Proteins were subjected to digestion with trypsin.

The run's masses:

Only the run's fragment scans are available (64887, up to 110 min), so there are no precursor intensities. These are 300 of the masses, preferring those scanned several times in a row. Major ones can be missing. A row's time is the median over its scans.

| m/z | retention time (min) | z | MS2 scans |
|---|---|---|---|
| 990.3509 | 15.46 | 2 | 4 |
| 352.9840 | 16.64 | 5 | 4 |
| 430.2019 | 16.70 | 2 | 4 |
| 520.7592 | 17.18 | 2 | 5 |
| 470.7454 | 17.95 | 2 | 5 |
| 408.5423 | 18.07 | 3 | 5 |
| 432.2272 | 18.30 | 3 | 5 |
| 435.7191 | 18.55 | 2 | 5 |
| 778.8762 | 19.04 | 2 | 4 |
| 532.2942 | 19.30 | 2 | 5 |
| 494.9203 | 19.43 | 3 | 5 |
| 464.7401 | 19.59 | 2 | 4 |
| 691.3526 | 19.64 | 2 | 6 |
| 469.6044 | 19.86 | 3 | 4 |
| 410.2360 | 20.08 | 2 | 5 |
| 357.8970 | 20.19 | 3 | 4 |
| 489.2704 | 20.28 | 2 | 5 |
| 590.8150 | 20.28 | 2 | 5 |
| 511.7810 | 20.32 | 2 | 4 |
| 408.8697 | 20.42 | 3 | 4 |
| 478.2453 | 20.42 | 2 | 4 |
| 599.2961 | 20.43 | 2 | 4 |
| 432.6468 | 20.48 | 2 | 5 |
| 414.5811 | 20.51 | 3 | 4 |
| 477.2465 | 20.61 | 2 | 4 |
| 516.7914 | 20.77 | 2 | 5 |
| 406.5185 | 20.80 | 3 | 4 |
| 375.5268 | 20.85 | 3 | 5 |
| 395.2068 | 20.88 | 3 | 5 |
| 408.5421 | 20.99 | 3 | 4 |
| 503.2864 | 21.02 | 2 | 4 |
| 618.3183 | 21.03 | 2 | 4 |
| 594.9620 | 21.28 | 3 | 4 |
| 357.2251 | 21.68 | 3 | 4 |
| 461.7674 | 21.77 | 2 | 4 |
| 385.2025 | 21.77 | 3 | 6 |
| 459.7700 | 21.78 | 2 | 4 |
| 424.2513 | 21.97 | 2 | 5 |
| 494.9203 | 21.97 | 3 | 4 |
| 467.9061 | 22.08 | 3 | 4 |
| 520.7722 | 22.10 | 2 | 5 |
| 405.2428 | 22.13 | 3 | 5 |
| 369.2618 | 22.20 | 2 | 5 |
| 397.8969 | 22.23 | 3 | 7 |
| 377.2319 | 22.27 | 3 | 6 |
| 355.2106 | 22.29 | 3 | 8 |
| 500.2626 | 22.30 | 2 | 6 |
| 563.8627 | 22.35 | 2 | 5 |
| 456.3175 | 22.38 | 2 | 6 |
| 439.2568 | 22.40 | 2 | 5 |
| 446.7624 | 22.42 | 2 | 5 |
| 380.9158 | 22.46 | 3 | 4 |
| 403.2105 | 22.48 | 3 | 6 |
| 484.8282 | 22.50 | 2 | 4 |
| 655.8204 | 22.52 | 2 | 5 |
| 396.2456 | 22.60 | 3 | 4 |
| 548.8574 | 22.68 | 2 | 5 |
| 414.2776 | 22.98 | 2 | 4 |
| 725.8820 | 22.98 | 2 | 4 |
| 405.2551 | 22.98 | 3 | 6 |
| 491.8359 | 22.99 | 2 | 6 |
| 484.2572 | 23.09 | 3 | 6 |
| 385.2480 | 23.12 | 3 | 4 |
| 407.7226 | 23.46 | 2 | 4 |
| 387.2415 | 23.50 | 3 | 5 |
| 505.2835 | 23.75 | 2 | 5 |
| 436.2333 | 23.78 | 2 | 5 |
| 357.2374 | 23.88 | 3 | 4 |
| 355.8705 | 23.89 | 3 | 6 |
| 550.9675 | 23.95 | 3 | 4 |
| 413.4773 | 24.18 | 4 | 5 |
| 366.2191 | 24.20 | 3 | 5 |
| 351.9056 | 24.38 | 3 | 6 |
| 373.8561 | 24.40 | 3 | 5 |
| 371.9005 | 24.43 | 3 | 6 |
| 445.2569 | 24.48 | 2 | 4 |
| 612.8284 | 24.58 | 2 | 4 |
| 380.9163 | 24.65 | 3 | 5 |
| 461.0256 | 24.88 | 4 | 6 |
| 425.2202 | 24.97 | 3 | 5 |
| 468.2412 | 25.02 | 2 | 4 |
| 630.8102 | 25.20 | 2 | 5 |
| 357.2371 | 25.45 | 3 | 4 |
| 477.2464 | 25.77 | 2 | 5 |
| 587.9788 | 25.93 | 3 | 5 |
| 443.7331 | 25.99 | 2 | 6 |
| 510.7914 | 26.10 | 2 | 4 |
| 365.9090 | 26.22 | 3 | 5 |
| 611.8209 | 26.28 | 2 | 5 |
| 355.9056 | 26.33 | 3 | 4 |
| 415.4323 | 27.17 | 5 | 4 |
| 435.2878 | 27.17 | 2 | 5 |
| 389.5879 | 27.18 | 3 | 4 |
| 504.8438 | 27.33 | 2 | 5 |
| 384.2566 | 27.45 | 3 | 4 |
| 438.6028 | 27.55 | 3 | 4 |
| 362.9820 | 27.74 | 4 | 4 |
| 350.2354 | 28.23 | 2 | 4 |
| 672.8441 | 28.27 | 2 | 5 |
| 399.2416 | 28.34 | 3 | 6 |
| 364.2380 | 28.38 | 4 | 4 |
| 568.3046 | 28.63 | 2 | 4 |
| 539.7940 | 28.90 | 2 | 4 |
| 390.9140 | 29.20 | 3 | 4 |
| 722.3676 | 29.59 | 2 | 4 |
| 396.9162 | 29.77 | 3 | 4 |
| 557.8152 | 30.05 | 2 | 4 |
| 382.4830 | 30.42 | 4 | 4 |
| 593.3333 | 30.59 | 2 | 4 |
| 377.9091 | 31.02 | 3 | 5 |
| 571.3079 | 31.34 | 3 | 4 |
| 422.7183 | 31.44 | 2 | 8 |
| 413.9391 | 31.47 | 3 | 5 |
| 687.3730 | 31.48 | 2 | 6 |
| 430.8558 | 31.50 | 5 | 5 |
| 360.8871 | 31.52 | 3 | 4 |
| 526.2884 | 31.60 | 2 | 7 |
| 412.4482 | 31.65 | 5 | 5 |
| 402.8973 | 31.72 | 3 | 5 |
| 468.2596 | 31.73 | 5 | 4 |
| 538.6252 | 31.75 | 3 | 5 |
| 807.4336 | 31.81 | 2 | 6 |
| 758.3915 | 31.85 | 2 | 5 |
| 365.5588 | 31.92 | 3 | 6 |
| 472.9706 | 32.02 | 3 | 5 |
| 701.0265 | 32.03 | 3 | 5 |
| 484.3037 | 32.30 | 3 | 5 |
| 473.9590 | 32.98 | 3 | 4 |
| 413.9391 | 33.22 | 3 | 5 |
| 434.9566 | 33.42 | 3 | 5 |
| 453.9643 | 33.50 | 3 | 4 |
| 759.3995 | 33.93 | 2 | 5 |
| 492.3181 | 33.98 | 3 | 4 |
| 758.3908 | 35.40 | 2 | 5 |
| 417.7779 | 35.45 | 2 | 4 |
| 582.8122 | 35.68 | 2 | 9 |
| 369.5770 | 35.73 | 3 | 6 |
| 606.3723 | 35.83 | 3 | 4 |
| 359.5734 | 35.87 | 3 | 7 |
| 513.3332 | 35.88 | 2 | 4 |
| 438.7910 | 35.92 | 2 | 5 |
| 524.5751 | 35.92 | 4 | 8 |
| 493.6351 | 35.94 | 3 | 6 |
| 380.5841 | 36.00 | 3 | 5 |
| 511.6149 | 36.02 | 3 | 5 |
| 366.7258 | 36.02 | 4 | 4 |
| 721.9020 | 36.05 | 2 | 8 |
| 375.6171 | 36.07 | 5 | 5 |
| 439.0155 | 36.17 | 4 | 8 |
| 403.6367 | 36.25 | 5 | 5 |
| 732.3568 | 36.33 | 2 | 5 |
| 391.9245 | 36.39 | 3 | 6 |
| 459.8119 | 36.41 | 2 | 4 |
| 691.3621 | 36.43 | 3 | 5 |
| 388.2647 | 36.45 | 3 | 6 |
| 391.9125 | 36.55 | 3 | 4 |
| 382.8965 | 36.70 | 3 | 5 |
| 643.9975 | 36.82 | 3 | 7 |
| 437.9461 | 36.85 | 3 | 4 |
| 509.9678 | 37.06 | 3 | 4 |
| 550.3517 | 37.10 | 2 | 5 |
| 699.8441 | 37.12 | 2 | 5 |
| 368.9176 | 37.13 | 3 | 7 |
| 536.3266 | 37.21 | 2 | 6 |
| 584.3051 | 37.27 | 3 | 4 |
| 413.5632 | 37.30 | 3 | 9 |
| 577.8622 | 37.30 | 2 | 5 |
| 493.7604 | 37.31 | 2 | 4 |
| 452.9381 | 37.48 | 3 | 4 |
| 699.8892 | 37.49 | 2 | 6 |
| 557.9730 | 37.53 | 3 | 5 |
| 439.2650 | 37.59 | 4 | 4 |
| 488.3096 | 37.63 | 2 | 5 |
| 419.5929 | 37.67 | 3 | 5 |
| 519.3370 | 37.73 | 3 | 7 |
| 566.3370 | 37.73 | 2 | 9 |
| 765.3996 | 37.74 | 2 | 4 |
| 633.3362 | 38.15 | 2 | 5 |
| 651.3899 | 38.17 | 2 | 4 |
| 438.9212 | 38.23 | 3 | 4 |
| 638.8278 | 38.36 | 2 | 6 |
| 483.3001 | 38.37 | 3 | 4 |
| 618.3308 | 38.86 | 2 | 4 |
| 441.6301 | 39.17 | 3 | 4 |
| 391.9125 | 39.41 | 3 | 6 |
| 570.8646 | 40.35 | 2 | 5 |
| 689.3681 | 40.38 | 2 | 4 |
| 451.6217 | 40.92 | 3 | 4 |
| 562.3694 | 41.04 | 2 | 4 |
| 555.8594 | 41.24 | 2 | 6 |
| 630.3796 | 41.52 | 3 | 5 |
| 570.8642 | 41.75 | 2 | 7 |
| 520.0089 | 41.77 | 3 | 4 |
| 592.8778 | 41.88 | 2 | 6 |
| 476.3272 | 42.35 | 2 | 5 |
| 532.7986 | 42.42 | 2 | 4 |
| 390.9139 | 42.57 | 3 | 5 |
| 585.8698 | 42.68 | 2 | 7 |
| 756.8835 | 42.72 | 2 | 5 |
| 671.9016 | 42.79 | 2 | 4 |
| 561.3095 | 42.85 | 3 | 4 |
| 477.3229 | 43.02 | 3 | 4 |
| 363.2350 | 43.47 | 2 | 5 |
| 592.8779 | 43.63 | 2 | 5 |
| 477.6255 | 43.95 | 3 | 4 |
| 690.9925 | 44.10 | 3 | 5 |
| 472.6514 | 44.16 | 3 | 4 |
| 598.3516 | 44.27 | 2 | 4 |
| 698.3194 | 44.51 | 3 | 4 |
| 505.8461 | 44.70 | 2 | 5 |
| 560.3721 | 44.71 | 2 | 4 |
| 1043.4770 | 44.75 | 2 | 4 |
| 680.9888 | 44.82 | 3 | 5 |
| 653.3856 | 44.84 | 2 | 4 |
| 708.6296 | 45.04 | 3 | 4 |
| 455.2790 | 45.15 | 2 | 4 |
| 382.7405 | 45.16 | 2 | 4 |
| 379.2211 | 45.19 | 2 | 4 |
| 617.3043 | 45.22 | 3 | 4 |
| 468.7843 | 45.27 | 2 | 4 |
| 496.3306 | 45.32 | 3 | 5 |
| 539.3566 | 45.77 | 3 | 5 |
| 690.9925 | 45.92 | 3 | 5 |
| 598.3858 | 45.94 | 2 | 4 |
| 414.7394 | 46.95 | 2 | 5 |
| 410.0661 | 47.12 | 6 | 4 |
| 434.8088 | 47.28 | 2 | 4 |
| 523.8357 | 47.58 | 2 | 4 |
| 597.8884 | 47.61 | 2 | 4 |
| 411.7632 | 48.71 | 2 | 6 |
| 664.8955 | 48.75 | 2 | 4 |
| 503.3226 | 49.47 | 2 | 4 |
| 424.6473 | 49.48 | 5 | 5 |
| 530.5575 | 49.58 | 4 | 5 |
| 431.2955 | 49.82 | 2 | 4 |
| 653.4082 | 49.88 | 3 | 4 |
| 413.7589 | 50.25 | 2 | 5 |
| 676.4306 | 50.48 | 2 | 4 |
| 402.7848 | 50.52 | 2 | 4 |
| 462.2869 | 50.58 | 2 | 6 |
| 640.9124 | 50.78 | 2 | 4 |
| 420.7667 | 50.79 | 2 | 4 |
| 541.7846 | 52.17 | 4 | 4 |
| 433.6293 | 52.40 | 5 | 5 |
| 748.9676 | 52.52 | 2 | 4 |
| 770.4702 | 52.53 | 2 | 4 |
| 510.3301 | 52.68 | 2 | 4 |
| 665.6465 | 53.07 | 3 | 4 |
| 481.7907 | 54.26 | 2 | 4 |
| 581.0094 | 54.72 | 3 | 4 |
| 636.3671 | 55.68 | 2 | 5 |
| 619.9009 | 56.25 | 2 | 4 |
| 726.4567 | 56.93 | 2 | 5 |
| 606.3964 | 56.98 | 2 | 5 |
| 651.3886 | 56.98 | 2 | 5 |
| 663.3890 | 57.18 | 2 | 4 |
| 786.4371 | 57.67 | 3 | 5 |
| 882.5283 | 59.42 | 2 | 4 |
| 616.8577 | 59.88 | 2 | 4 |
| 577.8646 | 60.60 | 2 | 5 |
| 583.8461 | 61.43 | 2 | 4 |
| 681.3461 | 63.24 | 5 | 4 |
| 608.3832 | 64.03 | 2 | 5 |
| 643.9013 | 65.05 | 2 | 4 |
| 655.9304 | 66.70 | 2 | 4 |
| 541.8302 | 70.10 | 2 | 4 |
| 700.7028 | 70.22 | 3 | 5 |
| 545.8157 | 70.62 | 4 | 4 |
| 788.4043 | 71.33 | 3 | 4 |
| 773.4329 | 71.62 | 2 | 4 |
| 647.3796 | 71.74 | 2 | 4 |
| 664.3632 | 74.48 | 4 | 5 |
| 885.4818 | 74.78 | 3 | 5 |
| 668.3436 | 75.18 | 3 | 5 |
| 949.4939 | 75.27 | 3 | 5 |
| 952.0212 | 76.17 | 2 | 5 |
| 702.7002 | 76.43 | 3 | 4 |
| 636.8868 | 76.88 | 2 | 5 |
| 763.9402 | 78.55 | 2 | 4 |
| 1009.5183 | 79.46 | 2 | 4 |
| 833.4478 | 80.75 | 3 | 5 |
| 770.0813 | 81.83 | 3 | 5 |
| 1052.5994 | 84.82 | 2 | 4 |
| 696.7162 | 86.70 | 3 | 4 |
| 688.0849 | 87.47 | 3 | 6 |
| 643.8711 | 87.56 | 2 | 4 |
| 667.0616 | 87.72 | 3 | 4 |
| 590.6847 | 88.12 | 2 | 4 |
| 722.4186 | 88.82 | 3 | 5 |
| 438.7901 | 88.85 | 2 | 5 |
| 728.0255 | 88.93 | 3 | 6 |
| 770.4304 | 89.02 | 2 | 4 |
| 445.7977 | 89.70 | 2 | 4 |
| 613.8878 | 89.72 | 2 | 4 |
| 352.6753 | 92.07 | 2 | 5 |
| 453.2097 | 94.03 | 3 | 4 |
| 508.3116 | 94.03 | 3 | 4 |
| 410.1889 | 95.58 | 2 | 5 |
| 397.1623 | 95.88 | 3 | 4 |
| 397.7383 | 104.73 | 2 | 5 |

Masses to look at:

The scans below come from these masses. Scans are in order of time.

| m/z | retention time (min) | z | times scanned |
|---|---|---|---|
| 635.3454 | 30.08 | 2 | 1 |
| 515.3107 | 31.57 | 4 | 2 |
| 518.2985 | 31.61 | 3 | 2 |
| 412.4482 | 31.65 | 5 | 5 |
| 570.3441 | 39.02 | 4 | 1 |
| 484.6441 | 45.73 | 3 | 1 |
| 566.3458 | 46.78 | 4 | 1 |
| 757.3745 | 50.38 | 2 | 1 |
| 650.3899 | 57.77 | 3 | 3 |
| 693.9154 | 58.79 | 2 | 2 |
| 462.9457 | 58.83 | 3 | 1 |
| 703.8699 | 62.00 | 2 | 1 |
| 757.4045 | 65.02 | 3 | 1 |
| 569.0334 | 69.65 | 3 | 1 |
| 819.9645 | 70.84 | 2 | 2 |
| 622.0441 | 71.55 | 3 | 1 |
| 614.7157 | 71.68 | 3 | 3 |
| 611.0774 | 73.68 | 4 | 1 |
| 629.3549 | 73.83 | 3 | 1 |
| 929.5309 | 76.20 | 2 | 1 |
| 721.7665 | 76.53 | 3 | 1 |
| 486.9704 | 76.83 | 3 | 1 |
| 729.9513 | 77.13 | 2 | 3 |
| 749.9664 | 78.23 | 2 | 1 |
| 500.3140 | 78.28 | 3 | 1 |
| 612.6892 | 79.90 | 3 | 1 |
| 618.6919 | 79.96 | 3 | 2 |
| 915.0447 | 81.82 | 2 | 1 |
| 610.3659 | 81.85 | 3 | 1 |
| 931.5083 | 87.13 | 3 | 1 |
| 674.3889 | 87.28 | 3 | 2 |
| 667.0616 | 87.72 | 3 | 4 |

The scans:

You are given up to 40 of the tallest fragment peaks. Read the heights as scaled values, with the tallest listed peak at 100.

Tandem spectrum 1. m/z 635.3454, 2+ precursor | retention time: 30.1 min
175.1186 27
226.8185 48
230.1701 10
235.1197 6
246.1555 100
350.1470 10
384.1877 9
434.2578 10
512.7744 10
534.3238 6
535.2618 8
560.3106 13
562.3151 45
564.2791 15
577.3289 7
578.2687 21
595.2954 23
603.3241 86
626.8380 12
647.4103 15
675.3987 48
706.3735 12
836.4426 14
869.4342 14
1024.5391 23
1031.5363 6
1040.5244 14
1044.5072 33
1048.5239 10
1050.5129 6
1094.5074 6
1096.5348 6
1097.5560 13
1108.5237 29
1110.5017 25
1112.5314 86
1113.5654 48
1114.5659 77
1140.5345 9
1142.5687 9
Identified fragments: y1 at 175.1186, y2 at 246.1555, y5 at 595.2954, y7 at 836.4426, b1 at 434.2578, b2 at 562.3151, b3 at 675.3987, b6 at 1024.5391, b6(2+) at 512.7744, y5-NH3 at 578.2687, a2 at 534.3238, a3 at 647.4103, p-NH3(2+) at 626.8380, int. PHD at 350.1470
Leading candidate: (tmtpro)-EQIPHDAR (prob. 95%)
Another precursor seems to contribute: (tmtpro)-TGNEYPER/2 at m/z 635.32, with y4 at 564.2791, b3 at 577.3289, b4 at 706.3735, b5 at 869.4342

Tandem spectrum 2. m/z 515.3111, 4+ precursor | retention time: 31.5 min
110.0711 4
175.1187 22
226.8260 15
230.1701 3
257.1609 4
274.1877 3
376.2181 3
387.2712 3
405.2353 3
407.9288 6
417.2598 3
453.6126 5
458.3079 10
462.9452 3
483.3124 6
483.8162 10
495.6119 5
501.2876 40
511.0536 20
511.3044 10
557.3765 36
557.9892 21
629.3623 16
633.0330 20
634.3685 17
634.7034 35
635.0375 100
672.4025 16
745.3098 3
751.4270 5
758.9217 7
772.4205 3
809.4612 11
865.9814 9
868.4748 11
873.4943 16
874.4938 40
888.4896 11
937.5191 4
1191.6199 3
Identified fragments: y1 at 175.1187, y2 at 274.1877, y3 at 387.2712, y4 at 458.3079, y5 at 557.3765, y6 at 672.4025, y7 at 809.4612, y7(2+) at 405.2353, y8 at 937.5191, b5(3+) at 417.2598, b6(3+) at 462.9452, b7(2+) at 751.4270, b7(3+) at 501.2876, b9(3+) at 557.9892, y2-NH3 at 257.1609, p-NH3(4+) at 511.0536, imm(H) at 110.0711, p-NH3(4+) iso1 at 511.3044
Leading candidate: (tmtpro)-RK(tmtpro)NNQHDVAIVR (prob. 99%)

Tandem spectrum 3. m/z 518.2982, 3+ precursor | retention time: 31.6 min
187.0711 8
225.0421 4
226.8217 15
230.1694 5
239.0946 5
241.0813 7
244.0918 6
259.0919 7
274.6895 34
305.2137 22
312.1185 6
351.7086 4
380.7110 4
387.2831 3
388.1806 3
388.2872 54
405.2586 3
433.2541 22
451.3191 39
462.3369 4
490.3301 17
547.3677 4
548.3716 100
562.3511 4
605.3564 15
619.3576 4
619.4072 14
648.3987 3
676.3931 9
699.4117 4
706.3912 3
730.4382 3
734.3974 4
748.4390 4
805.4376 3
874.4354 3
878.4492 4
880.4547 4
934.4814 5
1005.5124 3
Identified fragments: no ion series assigned
Leading candidate: unknown

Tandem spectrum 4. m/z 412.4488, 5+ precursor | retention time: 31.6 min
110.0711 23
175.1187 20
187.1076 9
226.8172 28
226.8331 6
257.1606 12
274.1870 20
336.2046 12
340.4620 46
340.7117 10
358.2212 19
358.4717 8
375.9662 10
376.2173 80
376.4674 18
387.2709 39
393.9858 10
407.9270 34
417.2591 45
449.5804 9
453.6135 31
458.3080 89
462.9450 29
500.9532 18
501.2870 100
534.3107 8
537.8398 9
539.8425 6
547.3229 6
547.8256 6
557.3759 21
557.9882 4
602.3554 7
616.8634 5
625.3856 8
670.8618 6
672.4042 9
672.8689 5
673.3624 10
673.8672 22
Same neutral mass as scan 2, at another charge and at about the same time. The peaks in common include scan 2's b7(3+), b9(3+), y1, y2, y3, y4, y5 and y6.
Identified fragments: y1 at 175.1187, y2 at 274.1870, y3 at 387.2709, y4 at 458.3080, y5 at 557.3759, y6 at 672.4042, b5(2+) at 625.3856, b5(3+) at 417.2591, b6(3+) at 462.9450, b7(3+) at 501.2870, b8(3+) at 534.3107, b9(3+) at 557.9882, y2-NH3 at 257.1606, imm(H) at 110.0711
Leading candidate: (tmtpro)-RK(tmtpro)NNQHDVAIVR (prob. 99%)

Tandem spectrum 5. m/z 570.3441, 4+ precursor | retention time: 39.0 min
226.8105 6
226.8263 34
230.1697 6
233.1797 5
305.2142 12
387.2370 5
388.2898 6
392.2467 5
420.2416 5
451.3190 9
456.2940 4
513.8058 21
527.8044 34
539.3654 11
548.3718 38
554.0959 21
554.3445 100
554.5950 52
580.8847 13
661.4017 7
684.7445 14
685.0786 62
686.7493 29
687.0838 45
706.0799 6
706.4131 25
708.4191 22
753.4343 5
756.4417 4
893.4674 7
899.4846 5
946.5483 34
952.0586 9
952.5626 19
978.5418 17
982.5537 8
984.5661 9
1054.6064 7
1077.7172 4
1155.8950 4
Identified fragments: y1 at 451.3190, y2 at 548.3718, y4 at 1077.7172, y4(2+) at 539.3654, b1 at 420.2416, b4 at 1054.6064, b4(2+) at 527.8044, a1 at 392.2467, p-CH4SO(4+) at 554.3445, whole tag at 305.2142, p-CH4SO(4+) iso1 at 554.5950
Leading candidate: (tmtpro)-DK(tmtpro)SDM(ox)PK(tmtpro)PK(tmtpro) (prob. 99%)

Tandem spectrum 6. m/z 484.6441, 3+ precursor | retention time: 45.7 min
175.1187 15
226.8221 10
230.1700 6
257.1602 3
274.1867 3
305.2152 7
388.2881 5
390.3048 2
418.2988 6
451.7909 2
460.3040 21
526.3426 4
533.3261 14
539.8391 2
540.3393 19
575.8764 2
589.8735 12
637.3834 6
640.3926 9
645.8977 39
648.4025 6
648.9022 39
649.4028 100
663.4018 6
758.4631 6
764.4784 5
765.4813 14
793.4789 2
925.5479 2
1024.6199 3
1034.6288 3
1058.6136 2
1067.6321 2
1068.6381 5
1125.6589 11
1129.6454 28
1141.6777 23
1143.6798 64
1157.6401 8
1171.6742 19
Identified fragments: y1 at 175.1187, y2 at 274.1867, y5(2+) at 460.3040, y6 at 1034.6288, b1 at 418.2988, b2 at 533.3261, b4(2+) at 540.3393, b5(2+) at 589.8735, y2-NH3 at 257.1602, y5-NH3(2+) at 451.7909, a1 at 390.3048, whole tag at 305.2152
Leading candidate: (tmtpro)-IDNK(tmtpro)VVR (prob. 99%)

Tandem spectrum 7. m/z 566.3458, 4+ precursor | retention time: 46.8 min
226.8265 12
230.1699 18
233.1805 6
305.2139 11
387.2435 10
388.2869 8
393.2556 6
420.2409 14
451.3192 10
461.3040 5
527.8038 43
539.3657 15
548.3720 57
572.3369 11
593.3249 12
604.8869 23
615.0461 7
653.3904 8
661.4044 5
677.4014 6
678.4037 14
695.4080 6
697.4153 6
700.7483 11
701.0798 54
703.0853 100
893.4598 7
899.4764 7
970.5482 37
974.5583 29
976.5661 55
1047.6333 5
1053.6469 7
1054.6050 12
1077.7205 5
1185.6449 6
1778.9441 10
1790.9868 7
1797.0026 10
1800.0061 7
Compared with scan 5, this peptide measures about 15.99 Da lighter. Recurring here: that scan's b1, b4, b4(2+), y1, y2, y4 and y4(2+).
Identified fragments: y1 at 451.3192, y2 at 548.3720, y4 at 1077.7205, y4(2+) at 539.3657, y5(2+) at 604.8869, y8(3+) at 615.0461, b1 at 420.2409, b4 at 1054.6050, b4(2+) at 527.8038, b5 at 1185.6449, b5(2+) at 593.3249, b7(3+) at 572.3369, y6-H2O(2+) at 653.3904, int. MPK(tmtpro) at 661.4044, whole tag at 305.2139
Leading candidate: (tmtpro)-DK(tmtpro)SDMPK(tmtpro)PK(tmtpro) (prob. 99%)

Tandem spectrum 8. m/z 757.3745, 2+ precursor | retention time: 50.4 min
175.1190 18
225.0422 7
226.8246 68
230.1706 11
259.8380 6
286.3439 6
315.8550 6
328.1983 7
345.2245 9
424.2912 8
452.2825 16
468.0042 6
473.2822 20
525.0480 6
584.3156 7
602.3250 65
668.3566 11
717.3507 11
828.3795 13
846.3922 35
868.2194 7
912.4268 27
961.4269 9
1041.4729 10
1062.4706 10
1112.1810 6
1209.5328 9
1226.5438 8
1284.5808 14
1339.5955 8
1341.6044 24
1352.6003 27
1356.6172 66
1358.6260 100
Identified fragments: y1 at 175.1190, y3 at 345.2245, y4 at 473.2822, y5 at 602.3250, y6 at 717.3507, y7 at 846.3922, y8 at 961.4269, y9 at 1062.4706, b1 at 452.2825, b3 at 668.3566, b5 at 912.4268, b6 at 1041.4729, b8 at 1226.5438, y3-NH3 at 328.1983, y5-H2O at 584.3156, y7-H2O at 828.3795, b8-NH3 at 1209.5328, a1 at 424.2912
Leading candidate: (tmtpro)-FTDEDEQGLR (prob. 99%)

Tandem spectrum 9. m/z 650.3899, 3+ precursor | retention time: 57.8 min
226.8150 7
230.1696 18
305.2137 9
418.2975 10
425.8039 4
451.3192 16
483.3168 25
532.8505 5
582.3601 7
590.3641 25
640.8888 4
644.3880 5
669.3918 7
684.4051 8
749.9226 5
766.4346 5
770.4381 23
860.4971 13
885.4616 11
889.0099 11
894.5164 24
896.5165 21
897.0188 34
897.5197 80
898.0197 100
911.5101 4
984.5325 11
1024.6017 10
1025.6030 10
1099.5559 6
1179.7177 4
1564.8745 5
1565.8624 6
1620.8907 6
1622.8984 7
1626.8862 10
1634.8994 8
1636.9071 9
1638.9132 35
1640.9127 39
Identified fragments: y1 at 451.3192, y2 at 582.3601, y3 at 669.3918, y4 at 770.4381, y5 at 885.4616, y6 at 984.5325, y7 at 1099.5559, y8(2+) at 766.4346, b1 at 418.2975, b2(2+) at 425.8039, b3(2+) at 483.3168, b4(2+) at 532.8505, b5 at 1179.7177, b5(2+) at 590.3641, b6(2+) at 640.8888, b7(2+) at 684.4051, b8(2+) at 749.9226, p-H2O(3+) at 644.3880, whole tag at 305.2137
Leading candidate: (tmtpro)-LK(tmtpro)DVDTSMK(tmtpro) (prob. 99%)

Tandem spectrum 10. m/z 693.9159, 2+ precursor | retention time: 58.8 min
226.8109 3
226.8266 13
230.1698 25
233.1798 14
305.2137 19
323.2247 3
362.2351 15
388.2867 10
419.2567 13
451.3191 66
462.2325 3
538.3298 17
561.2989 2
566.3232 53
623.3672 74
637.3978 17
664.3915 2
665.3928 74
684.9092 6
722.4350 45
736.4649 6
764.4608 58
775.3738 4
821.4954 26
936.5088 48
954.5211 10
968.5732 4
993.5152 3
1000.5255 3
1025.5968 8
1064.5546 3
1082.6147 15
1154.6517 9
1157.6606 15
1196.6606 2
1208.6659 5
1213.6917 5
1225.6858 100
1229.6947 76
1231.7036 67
Identified fragments: y1 at 451.3191, y3 at 623.3672, y4 at 722.4350, y6 at 968.5732, y7 at 1025.5968, b1 at 362.2351, b2 at 419.2567, b3 at 566.3232, b4 at 665.3928, b5 at 764.4608, b7 at 936.5088, a3 at 538.3298, a4 at 637.3978, a5 at 736.4649, p-H2O(2+) at 684.9092, whole tag at 305.2137
Leading candidate: (tmtpro)-GGFVVGDK(tmtpro) (prob. 99%)

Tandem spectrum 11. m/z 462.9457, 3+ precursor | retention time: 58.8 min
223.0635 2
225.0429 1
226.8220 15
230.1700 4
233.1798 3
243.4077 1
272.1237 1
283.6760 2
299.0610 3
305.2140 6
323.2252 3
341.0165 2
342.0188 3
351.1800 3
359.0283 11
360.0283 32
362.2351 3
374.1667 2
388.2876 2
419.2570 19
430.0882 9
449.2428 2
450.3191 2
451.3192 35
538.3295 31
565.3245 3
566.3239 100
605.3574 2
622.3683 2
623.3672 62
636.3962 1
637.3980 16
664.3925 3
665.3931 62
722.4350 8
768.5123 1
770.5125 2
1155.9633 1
Same neutral mass as scan 10, at another charge and at about the same time. The peaks in common include scan 10's b1, b2, b3, b4, y1, y3 and y4.
Identified fragments: y1 at 451.3192, y2(2+) at 283.6760, y3 at 623.3672, y4 at 722.4350, b1 at 362.2351, b2 at 419.2570, b3 at 566.3239, b4 at 665.3931, y3-H2O at 605.3574, a3 at 538.3295, a4 at 637.3980, int. VGD at 272.1237, whole tag at 305.2140
Leading candidate: (tmtpro)-GGFVVGDK(tmtpro) (prob. 99%)

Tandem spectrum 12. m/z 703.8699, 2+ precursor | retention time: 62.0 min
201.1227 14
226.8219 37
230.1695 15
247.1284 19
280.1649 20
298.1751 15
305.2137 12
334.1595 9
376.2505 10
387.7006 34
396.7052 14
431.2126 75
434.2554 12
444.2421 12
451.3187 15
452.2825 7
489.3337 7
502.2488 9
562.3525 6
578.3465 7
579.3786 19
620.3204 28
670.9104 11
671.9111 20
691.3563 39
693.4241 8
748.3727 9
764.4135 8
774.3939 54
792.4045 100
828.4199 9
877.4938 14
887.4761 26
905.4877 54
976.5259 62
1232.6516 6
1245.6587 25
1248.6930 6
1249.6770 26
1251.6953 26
Identified fragments: y2 at 247.1284, y3 at 334.1595, y4 at 431.2126, y5 at 502.2488, b1 at 434.2554, b3 at 620.3204, b4 at 691.3563, b5 at 792.4045, b6 at 905.4877, b7 at 976.5259, b5-H2O at 774.3939, b6-H2O at 887.4761, a5 at 764.4135, a6 at 877.4938, int. SL at 201.1227, int. PSL-H2O at 280.1649, int. PSL at 298.1751, whole tag at 305.2137
Leading candidate: (tmtpro)-EGEATLAPSLD (prob. 99%)

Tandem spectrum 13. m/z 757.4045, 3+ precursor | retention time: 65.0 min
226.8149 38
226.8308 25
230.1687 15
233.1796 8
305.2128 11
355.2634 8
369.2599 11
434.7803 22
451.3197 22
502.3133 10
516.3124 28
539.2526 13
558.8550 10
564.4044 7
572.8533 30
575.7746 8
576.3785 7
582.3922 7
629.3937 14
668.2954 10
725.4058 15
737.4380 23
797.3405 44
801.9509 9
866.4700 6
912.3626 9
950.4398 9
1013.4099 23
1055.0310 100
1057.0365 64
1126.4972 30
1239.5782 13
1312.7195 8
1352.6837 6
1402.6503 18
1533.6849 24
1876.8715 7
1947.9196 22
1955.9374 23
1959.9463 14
Identified fragments: y4 at 539.2526, y5 at 668.2954, y6 at 797.3405, y7 at 912.3626, y8 at 1013.4099, y9 at 1126.4972, y10 at 1239.5782, y11 at 1402.6503, y12 at 1533.6849, b1(2+) at 369.2599, b2(2+) at 434.7803, b3(2+) at 516.3124, b4(2+) at 572.8533, b5(2+) at 629.3937, b7(2+) at 737.4380, b8(2+) at 801.9509, b9(2+) at 866.4700, whole tag at 305.2128
Leading candidate: (tmtpro)-K(tmtpro)MYILTDEENSYR (prob. 99%)

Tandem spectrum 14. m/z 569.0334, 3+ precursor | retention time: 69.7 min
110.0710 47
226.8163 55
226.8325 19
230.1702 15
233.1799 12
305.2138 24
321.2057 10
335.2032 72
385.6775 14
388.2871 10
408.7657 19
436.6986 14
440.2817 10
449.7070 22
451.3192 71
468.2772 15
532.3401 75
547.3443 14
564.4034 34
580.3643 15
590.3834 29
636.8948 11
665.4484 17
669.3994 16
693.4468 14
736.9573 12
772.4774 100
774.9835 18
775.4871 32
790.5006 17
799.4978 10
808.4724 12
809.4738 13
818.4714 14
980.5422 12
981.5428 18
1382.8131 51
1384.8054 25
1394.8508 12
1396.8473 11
Identified fragments: y1 at 451.3192, y2 at 564.4034, y3 at 693.4468, y4 at 790.5006, b2 at 547.3443, b4(2+) at 408.7657, b4-NH3 at 799.4978, whole tag at 305.2138
Leading candidate: (tmtpro)-EIIRVPEIK(tmtpro) (prob. 99%)

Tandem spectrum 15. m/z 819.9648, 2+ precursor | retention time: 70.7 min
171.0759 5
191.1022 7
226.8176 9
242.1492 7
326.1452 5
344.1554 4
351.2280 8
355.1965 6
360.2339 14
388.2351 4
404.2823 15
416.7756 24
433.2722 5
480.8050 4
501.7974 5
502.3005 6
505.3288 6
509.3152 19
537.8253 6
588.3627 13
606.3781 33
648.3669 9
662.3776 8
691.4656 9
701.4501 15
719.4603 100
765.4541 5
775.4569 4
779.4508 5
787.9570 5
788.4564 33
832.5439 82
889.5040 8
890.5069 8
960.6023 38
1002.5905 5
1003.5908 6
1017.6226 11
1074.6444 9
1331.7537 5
Identified fragments: y2 at 191.1022, b1 at 404.2823, b2 at 505.3288, b3 at 606.3781, b4 at 719.4603, b5 at 832.5439, b6 at 960.6023, b7 at 1017.6226, b8 at 1074.6444, b3-H2O at 588.3627, b4-H2O at 701.4501, b11-H2O at 1331.7537, a4 at 691.4656, int. IQ at 242.1492, int. QGGT at 344.1554
Leading candidate: (tmtpro)-VTTIIQGGTSSVTA (prob. 99%)

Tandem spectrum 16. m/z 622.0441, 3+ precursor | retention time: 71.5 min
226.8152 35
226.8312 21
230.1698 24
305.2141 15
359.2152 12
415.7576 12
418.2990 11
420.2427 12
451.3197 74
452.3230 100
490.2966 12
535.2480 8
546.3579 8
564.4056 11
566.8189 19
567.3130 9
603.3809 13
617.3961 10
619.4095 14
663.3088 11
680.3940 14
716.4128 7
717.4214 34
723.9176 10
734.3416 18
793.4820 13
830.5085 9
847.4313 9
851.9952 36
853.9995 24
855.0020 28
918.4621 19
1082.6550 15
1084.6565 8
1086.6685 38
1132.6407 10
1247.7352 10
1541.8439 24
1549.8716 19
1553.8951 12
Identified fragments: y1 at 451.3197, y3 at 619.4095, y9 at 1247.7352, y11(2+) at 723.9176, b1 at 418.2990, b2 at 546.3579, b3 at 617.3961, b8 at 1132.6407, whole tag at 305.2141
Leading candidate: (tmtpro)-LQAPVAPELPAK(tmtpro) with a sodium ion in place of a proton (+21.982 Da) (unlocalised) (prob. 90%)

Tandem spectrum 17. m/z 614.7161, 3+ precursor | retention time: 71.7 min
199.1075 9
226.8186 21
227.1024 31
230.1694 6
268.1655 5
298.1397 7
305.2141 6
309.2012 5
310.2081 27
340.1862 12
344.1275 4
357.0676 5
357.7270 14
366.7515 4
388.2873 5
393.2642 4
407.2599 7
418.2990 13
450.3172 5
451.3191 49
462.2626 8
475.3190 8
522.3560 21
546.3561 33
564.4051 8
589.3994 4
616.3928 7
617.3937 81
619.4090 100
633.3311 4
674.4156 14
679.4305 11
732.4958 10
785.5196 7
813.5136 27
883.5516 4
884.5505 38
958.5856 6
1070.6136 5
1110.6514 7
Against scan 16, the neutral mass is about 21.98 Da lighter. Shared peaks include scan 16's b1, b2, b3, y1 and y3. Shifted by that mass: that scan's b8 to 1110.6514.
Identified fragments: y1 at 451.3191, y2 at 522.3560, y3 at 619.4090, y3(2+) at 310.2081, y4 at 732.4958, y4(2+) at 366.7515, y6 at 958.5856, b1 at 418.2990, b2 at 546.3561, b3 at 617.3937, b5 at 813.5136, b6 at 884.5505, b8 at 1110.6514, a3 at 589.3994, a5 at 785.5196, int. PE-CO at 199.1075, int. PE at 227.1024, int. APV at 268.1655, int. APE at 298.1397, int. PEL at 340.1862, whole tag at 305.2141
Leading candidate: (tmtpro)-LQAPVAPELPAK(tmtpro) (prob. 99%)

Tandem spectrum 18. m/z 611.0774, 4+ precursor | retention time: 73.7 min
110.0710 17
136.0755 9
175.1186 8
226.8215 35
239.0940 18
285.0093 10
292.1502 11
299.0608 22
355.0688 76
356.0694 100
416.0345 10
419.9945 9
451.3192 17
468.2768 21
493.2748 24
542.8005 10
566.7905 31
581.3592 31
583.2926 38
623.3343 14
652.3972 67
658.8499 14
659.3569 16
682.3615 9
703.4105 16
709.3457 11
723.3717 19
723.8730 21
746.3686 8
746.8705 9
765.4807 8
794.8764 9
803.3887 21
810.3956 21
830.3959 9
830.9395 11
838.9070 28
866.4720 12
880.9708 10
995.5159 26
Identified fragments: y1 at 175.1186, y5 at 583.2926, y5(2+) at 292.1502, y6 at 682.3615, y9(2+) at 542.8005, y12(2+) at 746.3686, y13(2+) at 803.3887, y14(2+) at 838.9070, b1 at 468.2768, b2 at 581.3592, b3 at 652.3972, b4 at 765.4807, b11(2+) at 830.9395, y13-NH3(2+) at 794.8764, y14-NH3(2+) at 830.3959, imm(H) at 110.0710, imm(Y) at 136.0755, y12(2+) iso1 at 746.8705
Leading candidate: (tmtpro)-YLAIANYEDRFVVPSSHR (prob. 99%)

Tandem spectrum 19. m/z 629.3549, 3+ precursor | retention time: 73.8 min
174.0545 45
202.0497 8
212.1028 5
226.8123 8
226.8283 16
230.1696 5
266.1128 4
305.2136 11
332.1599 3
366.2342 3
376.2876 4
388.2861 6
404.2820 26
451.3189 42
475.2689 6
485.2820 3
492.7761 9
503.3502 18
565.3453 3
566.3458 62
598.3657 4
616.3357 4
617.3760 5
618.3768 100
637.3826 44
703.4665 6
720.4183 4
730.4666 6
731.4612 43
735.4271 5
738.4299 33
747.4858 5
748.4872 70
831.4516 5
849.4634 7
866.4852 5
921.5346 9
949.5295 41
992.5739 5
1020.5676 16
Identified fragments: y1 at 451.3189, y2 at 566.3458, y3 at 637.3826, y4 at 738.4299, y5 at 866.4852, b1 at 404.2820, b2 at 503.3502, b3 at 618.3768, b4 at 731.4612, b5 at 949.5295, b6 at 1020.5676, y4-H2O at 720.4183, y5-NH3 at 849.4634, a1 at 376.2876, a4 at 703.4665, a5 at 921.5346, a6 at 992.5739, int. IW(diox) at 332.1599, whole tag at 305.2136
Leading candidate: (tmtpro)-VVDIW(diox)AQTADK(tmtpro) (prob. 90%)

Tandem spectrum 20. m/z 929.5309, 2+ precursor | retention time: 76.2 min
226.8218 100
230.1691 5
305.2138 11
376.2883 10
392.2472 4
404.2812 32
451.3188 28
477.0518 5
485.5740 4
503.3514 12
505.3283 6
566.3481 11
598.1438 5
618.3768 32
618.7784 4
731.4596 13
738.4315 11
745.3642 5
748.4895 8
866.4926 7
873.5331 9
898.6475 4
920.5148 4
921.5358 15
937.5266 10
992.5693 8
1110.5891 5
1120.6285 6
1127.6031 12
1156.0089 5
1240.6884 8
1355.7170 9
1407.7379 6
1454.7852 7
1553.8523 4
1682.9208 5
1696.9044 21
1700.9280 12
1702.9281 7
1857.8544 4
Relative to scan 19, the neutral mass is about 28.00 Da lighter. The peaks in common include scan 19's b1, b2, b3, b4, y1, y2, y4 and y5. Shifted by that mass: that scan's b5 to 921.5358, b6 to 992.5693.
Identified fragments: y1 at 451.3188, y2 at 566.3481, y4 at 738.4315, y5 at 866.4926, y6 at 937.5266, y7 at 1127.6031, y8 at 1240.6884, y9 at 1355.7170, y10 at 1454.7852, b1 at 404.2812, b2 at 503.3514, b3 at 618.3768, b4 at 731.4596, b5 at 921.5358, b6 at 992.5693, b7 at 1120.6285, b10 at 1407.7379, y7-NH3 at 1110.5891, a1 at 376.2883, p-H2O(2+) at 920.5148, whole tag at 305.2138
Leading candidate: (tmtpro)-VVDIW(kyn)AQTADK(tmtpro) (prob. 90%)

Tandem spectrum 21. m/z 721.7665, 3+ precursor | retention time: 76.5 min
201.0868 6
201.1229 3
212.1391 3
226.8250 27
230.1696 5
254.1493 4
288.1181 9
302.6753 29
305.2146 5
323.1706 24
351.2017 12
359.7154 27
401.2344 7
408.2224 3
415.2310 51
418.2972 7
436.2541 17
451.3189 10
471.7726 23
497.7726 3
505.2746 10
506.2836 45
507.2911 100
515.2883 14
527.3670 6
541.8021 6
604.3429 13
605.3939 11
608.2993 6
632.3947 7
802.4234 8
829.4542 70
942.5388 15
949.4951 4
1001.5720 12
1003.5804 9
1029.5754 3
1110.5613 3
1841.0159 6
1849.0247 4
Identified fragments: y1 at 451.3189, y4(2+) at 527.3670, b1 at 418.2972, b3 at 632.3947, b7 at 1110.5613, whole tag at 305.2146
Leading candidate: (tmtpro)-LVDFESDLGK(tmtpro)K(tmtpro) (prob. 90%)

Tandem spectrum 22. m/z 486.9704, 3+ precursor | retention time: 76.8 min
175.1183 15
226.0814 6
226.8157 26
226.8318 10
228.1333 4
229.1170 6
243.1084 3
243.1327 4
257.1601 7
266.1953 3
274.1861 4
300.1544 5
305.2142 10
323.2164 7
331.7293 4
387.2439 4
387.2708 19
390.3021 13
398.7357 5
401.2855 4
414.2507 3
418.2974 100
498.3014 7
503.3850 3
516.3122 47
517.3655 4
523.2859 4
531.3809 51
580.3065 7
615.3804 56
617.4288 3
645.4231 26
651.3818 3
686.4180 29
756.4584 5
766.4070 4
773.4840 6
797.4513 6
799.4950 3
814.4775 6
Identified fragments: y1 at 175.1183, y2 at 274.1861, y3 at 387.2708, y4 at 516.3122, y5 at 615.3804, y6 at 686.4180, y7 at 814.4775, b1 at 418.2974, b2 at 531.3809, b3 at 645.4231, b4 at 773.4840, y2-NH3 at 257.1601, y4-H2O at 498.3014, y7-NH3 at 797.4513, y7-H2O(2+) at 398.7357, b4-NH3 at 756.4584, a1 at 390.3021, a2 at 503.3850, a3 at 617.4288, int. IN at 228.1333, int. VE at 229.1170, int. NQ at 243.1084, int. EI at 243.1327, int. AVE at 300.1544, whole tag at 305.2142
Leading candidate: (tmtpro)-LINQAVEIVR (prob. 99%)
Another precursor seems to contribute: (tmtpro)-MSGIDSYLLR/3 at m/z 486.94, with y3 at 401.2855, b2 at 523.2859, b3 at 580.3065, y5 at 651.3818, y6 at 766.4070

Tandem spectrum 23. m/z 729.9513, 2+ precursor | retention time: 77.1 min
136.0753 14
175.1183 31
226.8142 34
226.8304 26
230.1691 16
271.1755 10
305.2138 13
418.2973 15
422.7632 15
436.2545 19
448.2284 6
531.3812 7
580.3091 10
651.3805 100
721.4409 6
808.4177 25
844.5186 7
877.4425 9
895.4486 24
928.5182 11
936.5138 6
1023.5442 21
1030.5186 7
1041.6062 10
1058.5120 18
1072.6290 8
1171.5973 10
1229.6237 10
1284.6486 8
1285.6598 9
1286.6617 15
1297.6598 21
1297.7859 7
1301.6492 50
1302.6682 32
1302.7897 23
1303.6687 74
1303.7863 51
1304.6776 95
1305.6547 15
Same neutral mass as scan 22, in a different charge state and at about the same time. Shared peaks include scan 22's b1, b2 and y1.
Identified fragments: y1 at 175.1183, y8 at 928.5182, y9 at 1041.6062, b1 at 418.2973, b2 at 531.3812, b5 at 844.5186, b7 at 1072.6290, p-NH3(2+) at 721.4409, whole tag at 305.2138
Leading candidate: (tmtpro)-LINQAVEIVR (prob. 90%)

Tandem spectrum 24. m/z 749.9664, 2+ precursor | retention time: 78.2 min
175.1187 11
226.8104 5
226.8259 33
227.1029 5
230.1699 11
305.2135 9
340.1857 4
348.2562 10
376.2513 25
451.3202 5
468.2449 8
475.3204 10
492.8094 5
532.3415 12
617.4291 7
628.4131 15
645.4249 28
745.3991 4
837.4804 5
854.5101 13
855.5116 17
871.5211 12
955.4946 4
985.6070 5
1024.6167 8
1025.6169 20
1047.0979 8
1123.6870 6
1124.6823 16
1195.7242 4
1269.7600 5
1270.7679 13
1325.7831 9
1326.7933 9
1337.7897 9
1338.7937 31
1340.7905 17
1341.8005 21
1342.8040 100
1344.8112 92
Identified fragments: y1 at 175.1187, y5 at 628.4131, y7 at 854.5101, y9 at 1024.6167, y10 at 1123.6870, b1 at 376.2513, b2 at 475.3204, b3 at 532.3415, b4 at 645.4249, b6 at 871.5211, y7-NH3 at 837.4804, a1 at 348.2562, a4 at 617.4291, int. LPE at 340.1857, int. PEIQ at 468.2449, whole tag at 305.2135
Leading candidate: (tmtpro)-AVGLPEIQVIR (prob. 99%)

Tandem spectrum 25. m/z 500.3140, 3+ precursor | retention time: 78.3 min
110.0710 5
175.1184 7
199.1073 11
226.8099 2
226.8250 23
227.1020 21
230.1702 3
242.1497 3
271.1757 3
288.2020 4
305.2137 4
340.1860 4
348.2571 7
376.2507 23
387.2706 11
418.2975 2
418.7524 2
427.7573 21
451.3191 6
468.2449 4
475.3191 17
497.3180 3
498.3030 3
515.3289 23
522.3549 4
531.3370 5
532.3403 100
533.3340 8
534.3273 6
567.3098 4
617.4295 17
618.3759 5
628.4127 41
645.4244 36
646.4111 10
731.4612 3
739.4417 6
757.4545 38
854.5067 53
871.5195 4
Same neutral mass as scan 24, in a different charge state and at about the same time. Shared peaks include that scan's b1, b2, b3, b4, b6, y1, y5 and y7.
Identified fragments: y1 at 175.1184, y2 at 288.2020, y3 at 387.2706, y4 at 515.3289, y5 at 628.4127, y6 at 757.4545, y7 at 854.5067, y7(2+) at 427.7573, b1 at 376.2507, b2 at 475.3191, b3 at 532.3403, b4 at 645.4244, b6 at 871.5195, y2-NH3 at 271.1757, y4-H2O at 497.3180, y4-NH3 at 498.3030, y6-H2O at 739.4417, y7-H2O(2+) at 418.7524, a1 at 348.2571, a4 at 617.4295, int. PE-CO at 199.1073, int. PE at 227.1020, int. IQ at 242.1497, int. LPE at 340.1860, int. PEIQ at 468.2449, int. PEIQV at 567.3098, whole tag at 305.2137
Leading candidate: (tmtpro)-AVGLPEIQVIR (prob. 99%)

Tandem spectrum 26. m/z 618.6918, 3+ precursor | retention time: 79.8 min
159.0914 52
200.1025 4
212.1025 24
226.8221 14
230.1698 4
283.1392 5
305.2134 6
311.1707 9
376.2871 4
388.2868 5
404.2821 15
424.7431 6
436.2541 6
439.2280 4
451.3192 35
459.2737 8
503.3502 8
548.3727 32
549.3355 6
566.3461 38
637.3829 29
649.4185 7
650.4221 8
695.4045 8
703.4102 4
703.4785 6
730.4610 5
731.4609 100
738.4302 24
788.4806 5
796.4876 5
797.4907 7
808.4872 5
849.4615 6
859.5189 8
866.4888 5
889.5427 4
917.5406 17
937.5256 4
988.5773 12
Compared with scan 20, this peptide measures about 3.99 Da lighter. Shared peaks include scan 20's b1, b2, b4, y1, y2, y4, y5 and y6. Shifted by that mass: scan 20's b5 to 917.5406, b6 to 988.5773.
Identified fragments: y1 at 451.3192, y2 at 566.3461, y3 at 637.3829, y4 at 738.4302, y5 at 866.4888, y6 at 937.5256, b1 at 404.2821, b2 at 503.3502, b4 at 731.4609, b5 at 917.5406, b6 at 988.5773, y5-NH3 at 849.4615, y5-H2O(2+) at 424.7431, a1 at 376.2871, a5 at 889.5427, int. AQ at 200.1025, imm(W) at 159.0914, whole tag at 305.2134
Leading candidate: (tmtpro)-VVDIWAQTADK(tmtpro) (prob. 99%)

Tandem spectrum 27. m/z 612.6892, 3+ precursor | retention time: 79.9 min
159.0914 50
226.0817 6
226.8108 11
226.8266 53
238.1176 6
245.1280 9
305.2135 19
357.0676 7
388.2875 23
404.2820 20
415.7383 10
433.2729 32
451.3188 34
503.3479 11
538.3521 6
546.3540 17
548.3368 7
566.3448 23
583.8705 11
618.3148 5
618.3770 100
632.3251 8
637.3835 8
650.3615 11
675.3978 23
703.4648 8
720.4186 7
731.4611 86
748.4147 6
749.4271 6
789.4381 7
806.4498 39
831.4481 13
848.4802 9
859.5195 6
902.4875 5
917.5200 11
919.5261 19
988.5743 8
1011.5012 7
Relative to scan 26, the neutral mass is about 18.01 Da lighter. Recurring here: scan 26's b1, b2, b4, b6, y1, y2 and y3. Shifted by that mass: that scan's y4 to 720.4186, y5 to 848.4802.
Identified fragments: y1 at 451.3188, y2 at 566.3448, y3 at 637.3835, y4 at 720.4186, y5 at 848.4802, b1 at 404.2820, b2 at 503.3479, b3 at 618.3770, b4 at 731.4611, b6 at 988.5743, y2-H2O at 548.3368, y5-NH3 at 831.4481, y5-H2O(2+) at 415.7383, y6-NH3 at 902.4875, a4 at 703.4648, imm(W) at 159.0914, whole tag at 305.2135
Leading candidate: (tmtpro)-VVDIWAQT(-h2o)ADK(tmtpro) (prob. 90%)

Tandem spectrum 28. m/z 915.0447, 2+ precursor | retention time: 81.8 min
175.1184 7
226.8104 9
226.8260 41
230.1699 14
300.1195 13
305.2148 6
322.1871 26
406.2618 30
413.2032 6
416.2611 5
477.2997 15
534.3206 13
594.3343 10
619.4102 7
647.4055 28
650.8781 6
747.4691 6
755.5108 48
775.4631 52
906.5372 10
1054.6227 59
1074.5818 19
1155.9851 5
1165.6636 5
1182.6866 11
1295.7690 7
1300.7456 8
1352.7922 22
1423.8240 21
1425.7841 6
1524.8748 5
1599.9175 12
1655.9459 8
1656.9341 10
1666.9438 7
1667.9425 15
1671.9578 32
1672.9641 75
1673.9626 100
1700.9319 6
Identified fragments: y1 at 175.1184, y4 at 416.2611, y7 at 755.5108, y10 at 1054.6227, y11 at 1182.6866, y12 at 1295.7690, y13 at 1352.7922, y14 at 1423.8240, b1 at 406.2618, b2 at 477.2997, b3 at 534.3206, b4 at 647.4055, b5 at 775.4631, b8 at 1074.5818, b10 at 1300.7456, y11-NH3 at 1165.6636, a4 at 619.4102, a5 at 747.4691, p-NH3(2+) at 906.5372, int. PSD at 300.1195, int. PSDL at 413.2032, whole tag at 305.2148
Leading candidate: (tmtpro)-TAGLQPSDLIIVAAR (prob. 99%)

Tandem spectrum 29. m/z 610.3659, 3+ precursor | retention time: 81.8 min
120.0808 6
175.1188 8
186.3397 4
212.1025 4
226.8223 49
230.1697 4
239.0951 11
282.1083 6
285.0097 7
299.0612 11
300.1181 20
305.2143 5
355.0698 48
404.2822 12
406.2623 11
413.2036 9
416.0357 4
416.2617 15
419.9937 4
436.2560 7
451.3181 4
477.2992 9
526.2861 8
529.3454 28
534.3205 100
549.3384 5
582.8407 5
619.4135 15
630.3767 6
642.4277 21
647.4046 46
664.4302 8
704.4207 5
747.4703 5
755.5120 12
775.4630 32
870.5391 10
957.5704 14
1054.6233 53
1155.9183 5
The same neutral mass as scan 28, in a different charge state and at about the same time. The peaks in common include scan 28's b2, b3, b4, b5, y1, y4, y7 and y10.
Identified fragments: y1 at 175.1188, y4 at 416.2617, y5 at 529.3454, y6 at 642.4277, y7 at 755.5120, y8 at 870.5391, y9 at 957.5704, y10 at 1054.6233, b1 at 406.2623, b2 at 477.2992, b3 at 534.3205, b4 at 647.4046, b5 at 775.4630, y11-H2O(2+) at 582.8407, a4 at 619.4135, a5 at 747.4703, int. PSD-H2O at 282.1083, int. PSD at 300.1181, int. PSDL at 413.2036, int. PSDLI at 526.2861, whole tag at 305.2143
Leading candidate: (tmtpro)-TAGLQPSDLIIVAAR (prob. 99%)

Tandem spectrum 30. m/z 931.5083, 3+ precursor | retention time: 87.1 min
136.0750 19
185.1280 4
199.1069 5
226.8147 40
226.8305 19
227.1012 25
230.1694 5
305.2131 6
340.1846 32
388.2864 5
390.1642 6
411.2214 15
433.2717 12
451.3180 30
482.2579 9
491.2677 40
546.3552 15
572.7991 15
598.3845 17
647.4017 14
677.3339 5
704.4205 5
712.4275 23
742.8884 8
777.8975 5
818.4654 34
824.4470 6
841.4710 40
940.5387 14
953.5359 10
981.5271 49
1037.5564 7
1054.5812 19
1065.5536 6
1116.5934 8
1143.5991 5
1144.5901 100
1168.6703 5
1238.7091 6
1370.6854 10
Identified fragments: y1 at 451.3180, y2 at 598.3845, y3 at 712.4275, y4 at 841.4710, y5 at 940.5387, y6 at 1054.5812, y8 at 1238.7091, b1 at 433.2717, b2 at 546.3552, b3 at 647.4017, b4 at 704.4205, b5 at 818.4654, b6 at 981.5271, b7 at 1144.5901, b9 at 1370.6854, y4-NH3 at 824.4470, y6-NH3 at 1037.5564, a6 at 953.5359, a7 at 1116.5934, int. LA at 185.1280, int. PE-CO at 199.1069, int. PE at 227.1012, int. PEL at 340.1846, int. YPE at 390.1642, int. PELA at 411.2214, int. PELAA at 482.2579, imm(Y) at 136.0750, whole tag at 305.2131
Leading candidate: (tmtpro)-QITGNYYPELAALNVENFK(tmtpro) (prob. 99%)

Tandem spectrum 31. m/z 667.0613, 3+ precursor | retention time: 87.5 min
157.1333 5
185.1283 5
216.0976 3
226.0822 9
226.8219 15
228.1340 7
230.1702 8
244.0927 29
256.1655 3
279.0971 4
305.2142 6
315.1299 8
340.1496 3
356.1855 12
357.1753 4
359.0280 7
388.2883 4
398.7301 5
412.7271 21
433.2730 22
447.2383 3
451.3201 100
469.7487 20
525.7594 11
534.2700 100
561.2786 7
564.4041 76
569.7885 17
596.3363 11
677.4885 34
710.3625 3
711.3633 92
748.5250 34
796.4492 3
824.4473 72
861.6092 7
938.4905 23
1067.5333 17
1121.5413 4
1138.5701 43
Identified fragments: y1 at 451.3201, y2 at 564.4041, y3 at 677.4885, y4 at 748.5250, y5 at 861.6092, b1 at 433.2730, b2 at 596.3363, b3 at 711.3633, b4 at 824.4473, b5 at 938.4905, b6 at 1067.5333, b7 at 1138.5701, b7-NH3 at 1121.5413, a4 at 796.4492, int. AI-CO at 157.1333, int. AI at 185.1283, int. NE-CO at 216.0976, int. NE-H2O at 226.0822, int. IN at 228.1340, int. NE at 244.0927, int. AIA at 256.1655, int. YD at 279.0971, int. NEA at 315.1299, int. INE at 357.1753, whole tag at 305.2142
Leading candidate: (tmtpro)-QYDINEAIALLK(tmtpro) (prob. 99%)

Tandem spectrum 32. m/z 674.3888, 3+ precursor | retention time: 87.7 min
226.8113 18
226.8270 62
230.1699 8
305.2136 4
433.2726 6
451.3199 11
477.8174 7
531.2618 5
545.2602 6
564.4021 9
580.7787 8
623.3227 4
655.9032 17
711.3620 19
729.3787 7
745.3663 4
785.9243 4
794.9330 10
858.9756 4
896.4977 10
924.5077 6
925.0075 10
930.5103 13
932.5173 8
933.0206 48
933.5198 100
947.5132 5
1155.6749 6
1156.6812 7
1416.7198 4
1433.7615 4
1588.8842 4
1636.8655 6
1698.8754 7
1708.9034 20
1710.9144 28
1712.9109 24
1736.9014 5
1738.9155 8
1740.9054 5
Identified fragments: y1 at 451.3199, y2 at 564.4021, y9(2+) at 655.9032, y11 at 1588.8842, b1 at 433.2726, b3 at 711.3620, whole tag at 305.2136
Leading candidate: (tmtpro)-QYDINEAIALLK(tmtpro) with a sodium ion in place of a proton (+21.982 Da) (unlocalised) (prob. 40%)

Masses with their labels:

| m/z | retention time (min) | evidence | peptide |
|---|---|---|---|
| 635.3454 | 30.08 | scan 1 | (tmtpro)-EQIPHDAR |
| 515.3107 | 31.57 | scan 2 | (tmtpro)-RK(tmtpro)NNQHDVAIVR |
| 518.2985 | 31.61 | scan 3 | unlabelled |
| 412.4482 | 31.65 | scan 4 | (tmtpro)-RK(tmtpro)NNQHDVAIVR |
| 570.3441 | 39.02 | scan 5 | (tmtpro)-DK(tmtpro)SDM(ox)PK(tmtpro)PK(tmtpro) |
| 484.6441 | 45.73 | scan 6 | (tmtpro)-IDNK(tmtpro)VVR |
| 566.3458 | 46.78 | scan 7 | (tmtpro)-DK(tmtpro)SDMPK(tmtpro)PK(tmtpro) |
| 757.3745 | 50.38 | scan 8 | (tmtpro)-FTDEDEQGLR |
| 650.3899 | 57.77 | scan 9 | (tmtpro)-LK(tmtpro)DVDTSMK(tmtpro) |
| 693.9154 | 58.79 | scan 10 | (tmtpro)-GGFVVGDK(tmtpro) |
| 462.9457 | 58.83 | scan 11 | (tmtpro)-GGFVVGDK(tmtpro) |
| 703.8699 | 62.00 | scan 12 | (tmtpro)-EGEATLAPSLD |
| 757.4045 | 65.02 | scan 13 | (tmtpro)-K(tmtpro)MYILTDEENSYR |
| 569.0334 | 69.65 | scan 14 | (tmtpro)-EIIRVPEIK(tmtpro) |
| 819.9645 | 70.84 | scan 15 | (tmtpro)-VTTIIQGGTSSVTA |
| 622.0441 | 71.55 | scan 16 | (tmtpro)-LQAPVAPELPAK(tmtpro) and a sodium ion in place of a proton (+21.982 Da), position not fixed by the fragments |
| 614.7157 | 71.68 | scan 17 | (tmtpro)-LQAPVAPELPAK(tmtpro) |
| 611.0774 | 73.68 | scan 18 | (tmtpro)-YLAIANYEDRFVVPSSHR |
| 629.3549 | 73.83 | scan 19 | (tmtpro)-VVDIW(diox)AQTADK(tmtpro) |
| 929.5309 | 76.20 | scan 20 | (tmtpro)-VVDIW(kyn)AQTADK(tmtpro) |
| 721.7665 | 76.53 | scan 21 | (tmtpro)-LVDFESDLGK(tmtpro)K(tmtpro) |
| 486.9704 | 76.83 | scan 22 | (tmtpro)-LINQAVEIVR |
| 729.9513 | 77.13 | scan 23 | (tmtpro)-LINQAVEIVR |
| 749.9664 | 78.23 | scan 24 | (tmtpro)-AVGLPEIQVIR |
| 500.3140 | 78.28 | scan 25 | (tmtpro)-AVGLPEIQVIR |
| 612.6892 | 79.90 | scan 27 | (tmtpro)-VVDIWAQT(-h2o)ADK(tmtpro) |
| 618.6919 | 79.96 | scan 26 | (tmtpro)-VVDIWAQTADK(tmtpro) |
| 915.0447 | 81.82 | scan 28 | (tmtpro)-TAGLQPSDLIIVAAR |
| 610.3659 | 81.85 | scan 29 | (tmtpro)-TAGLQPSDLIIVAAR |
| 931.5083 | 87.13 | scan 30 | (tmtpro)-QITGNYYPELAALNVENFK(tmtpro) |
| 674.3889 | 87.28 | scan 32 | (tmtpro)-QYDINEAIALLK(tmtpro) plus a sodium ion in place of a proton (+21.982 Da), site not determined (only a guess) |
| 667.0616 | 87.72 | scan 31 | (tmtpro)-QYDINEAIALLK(tmtpro) |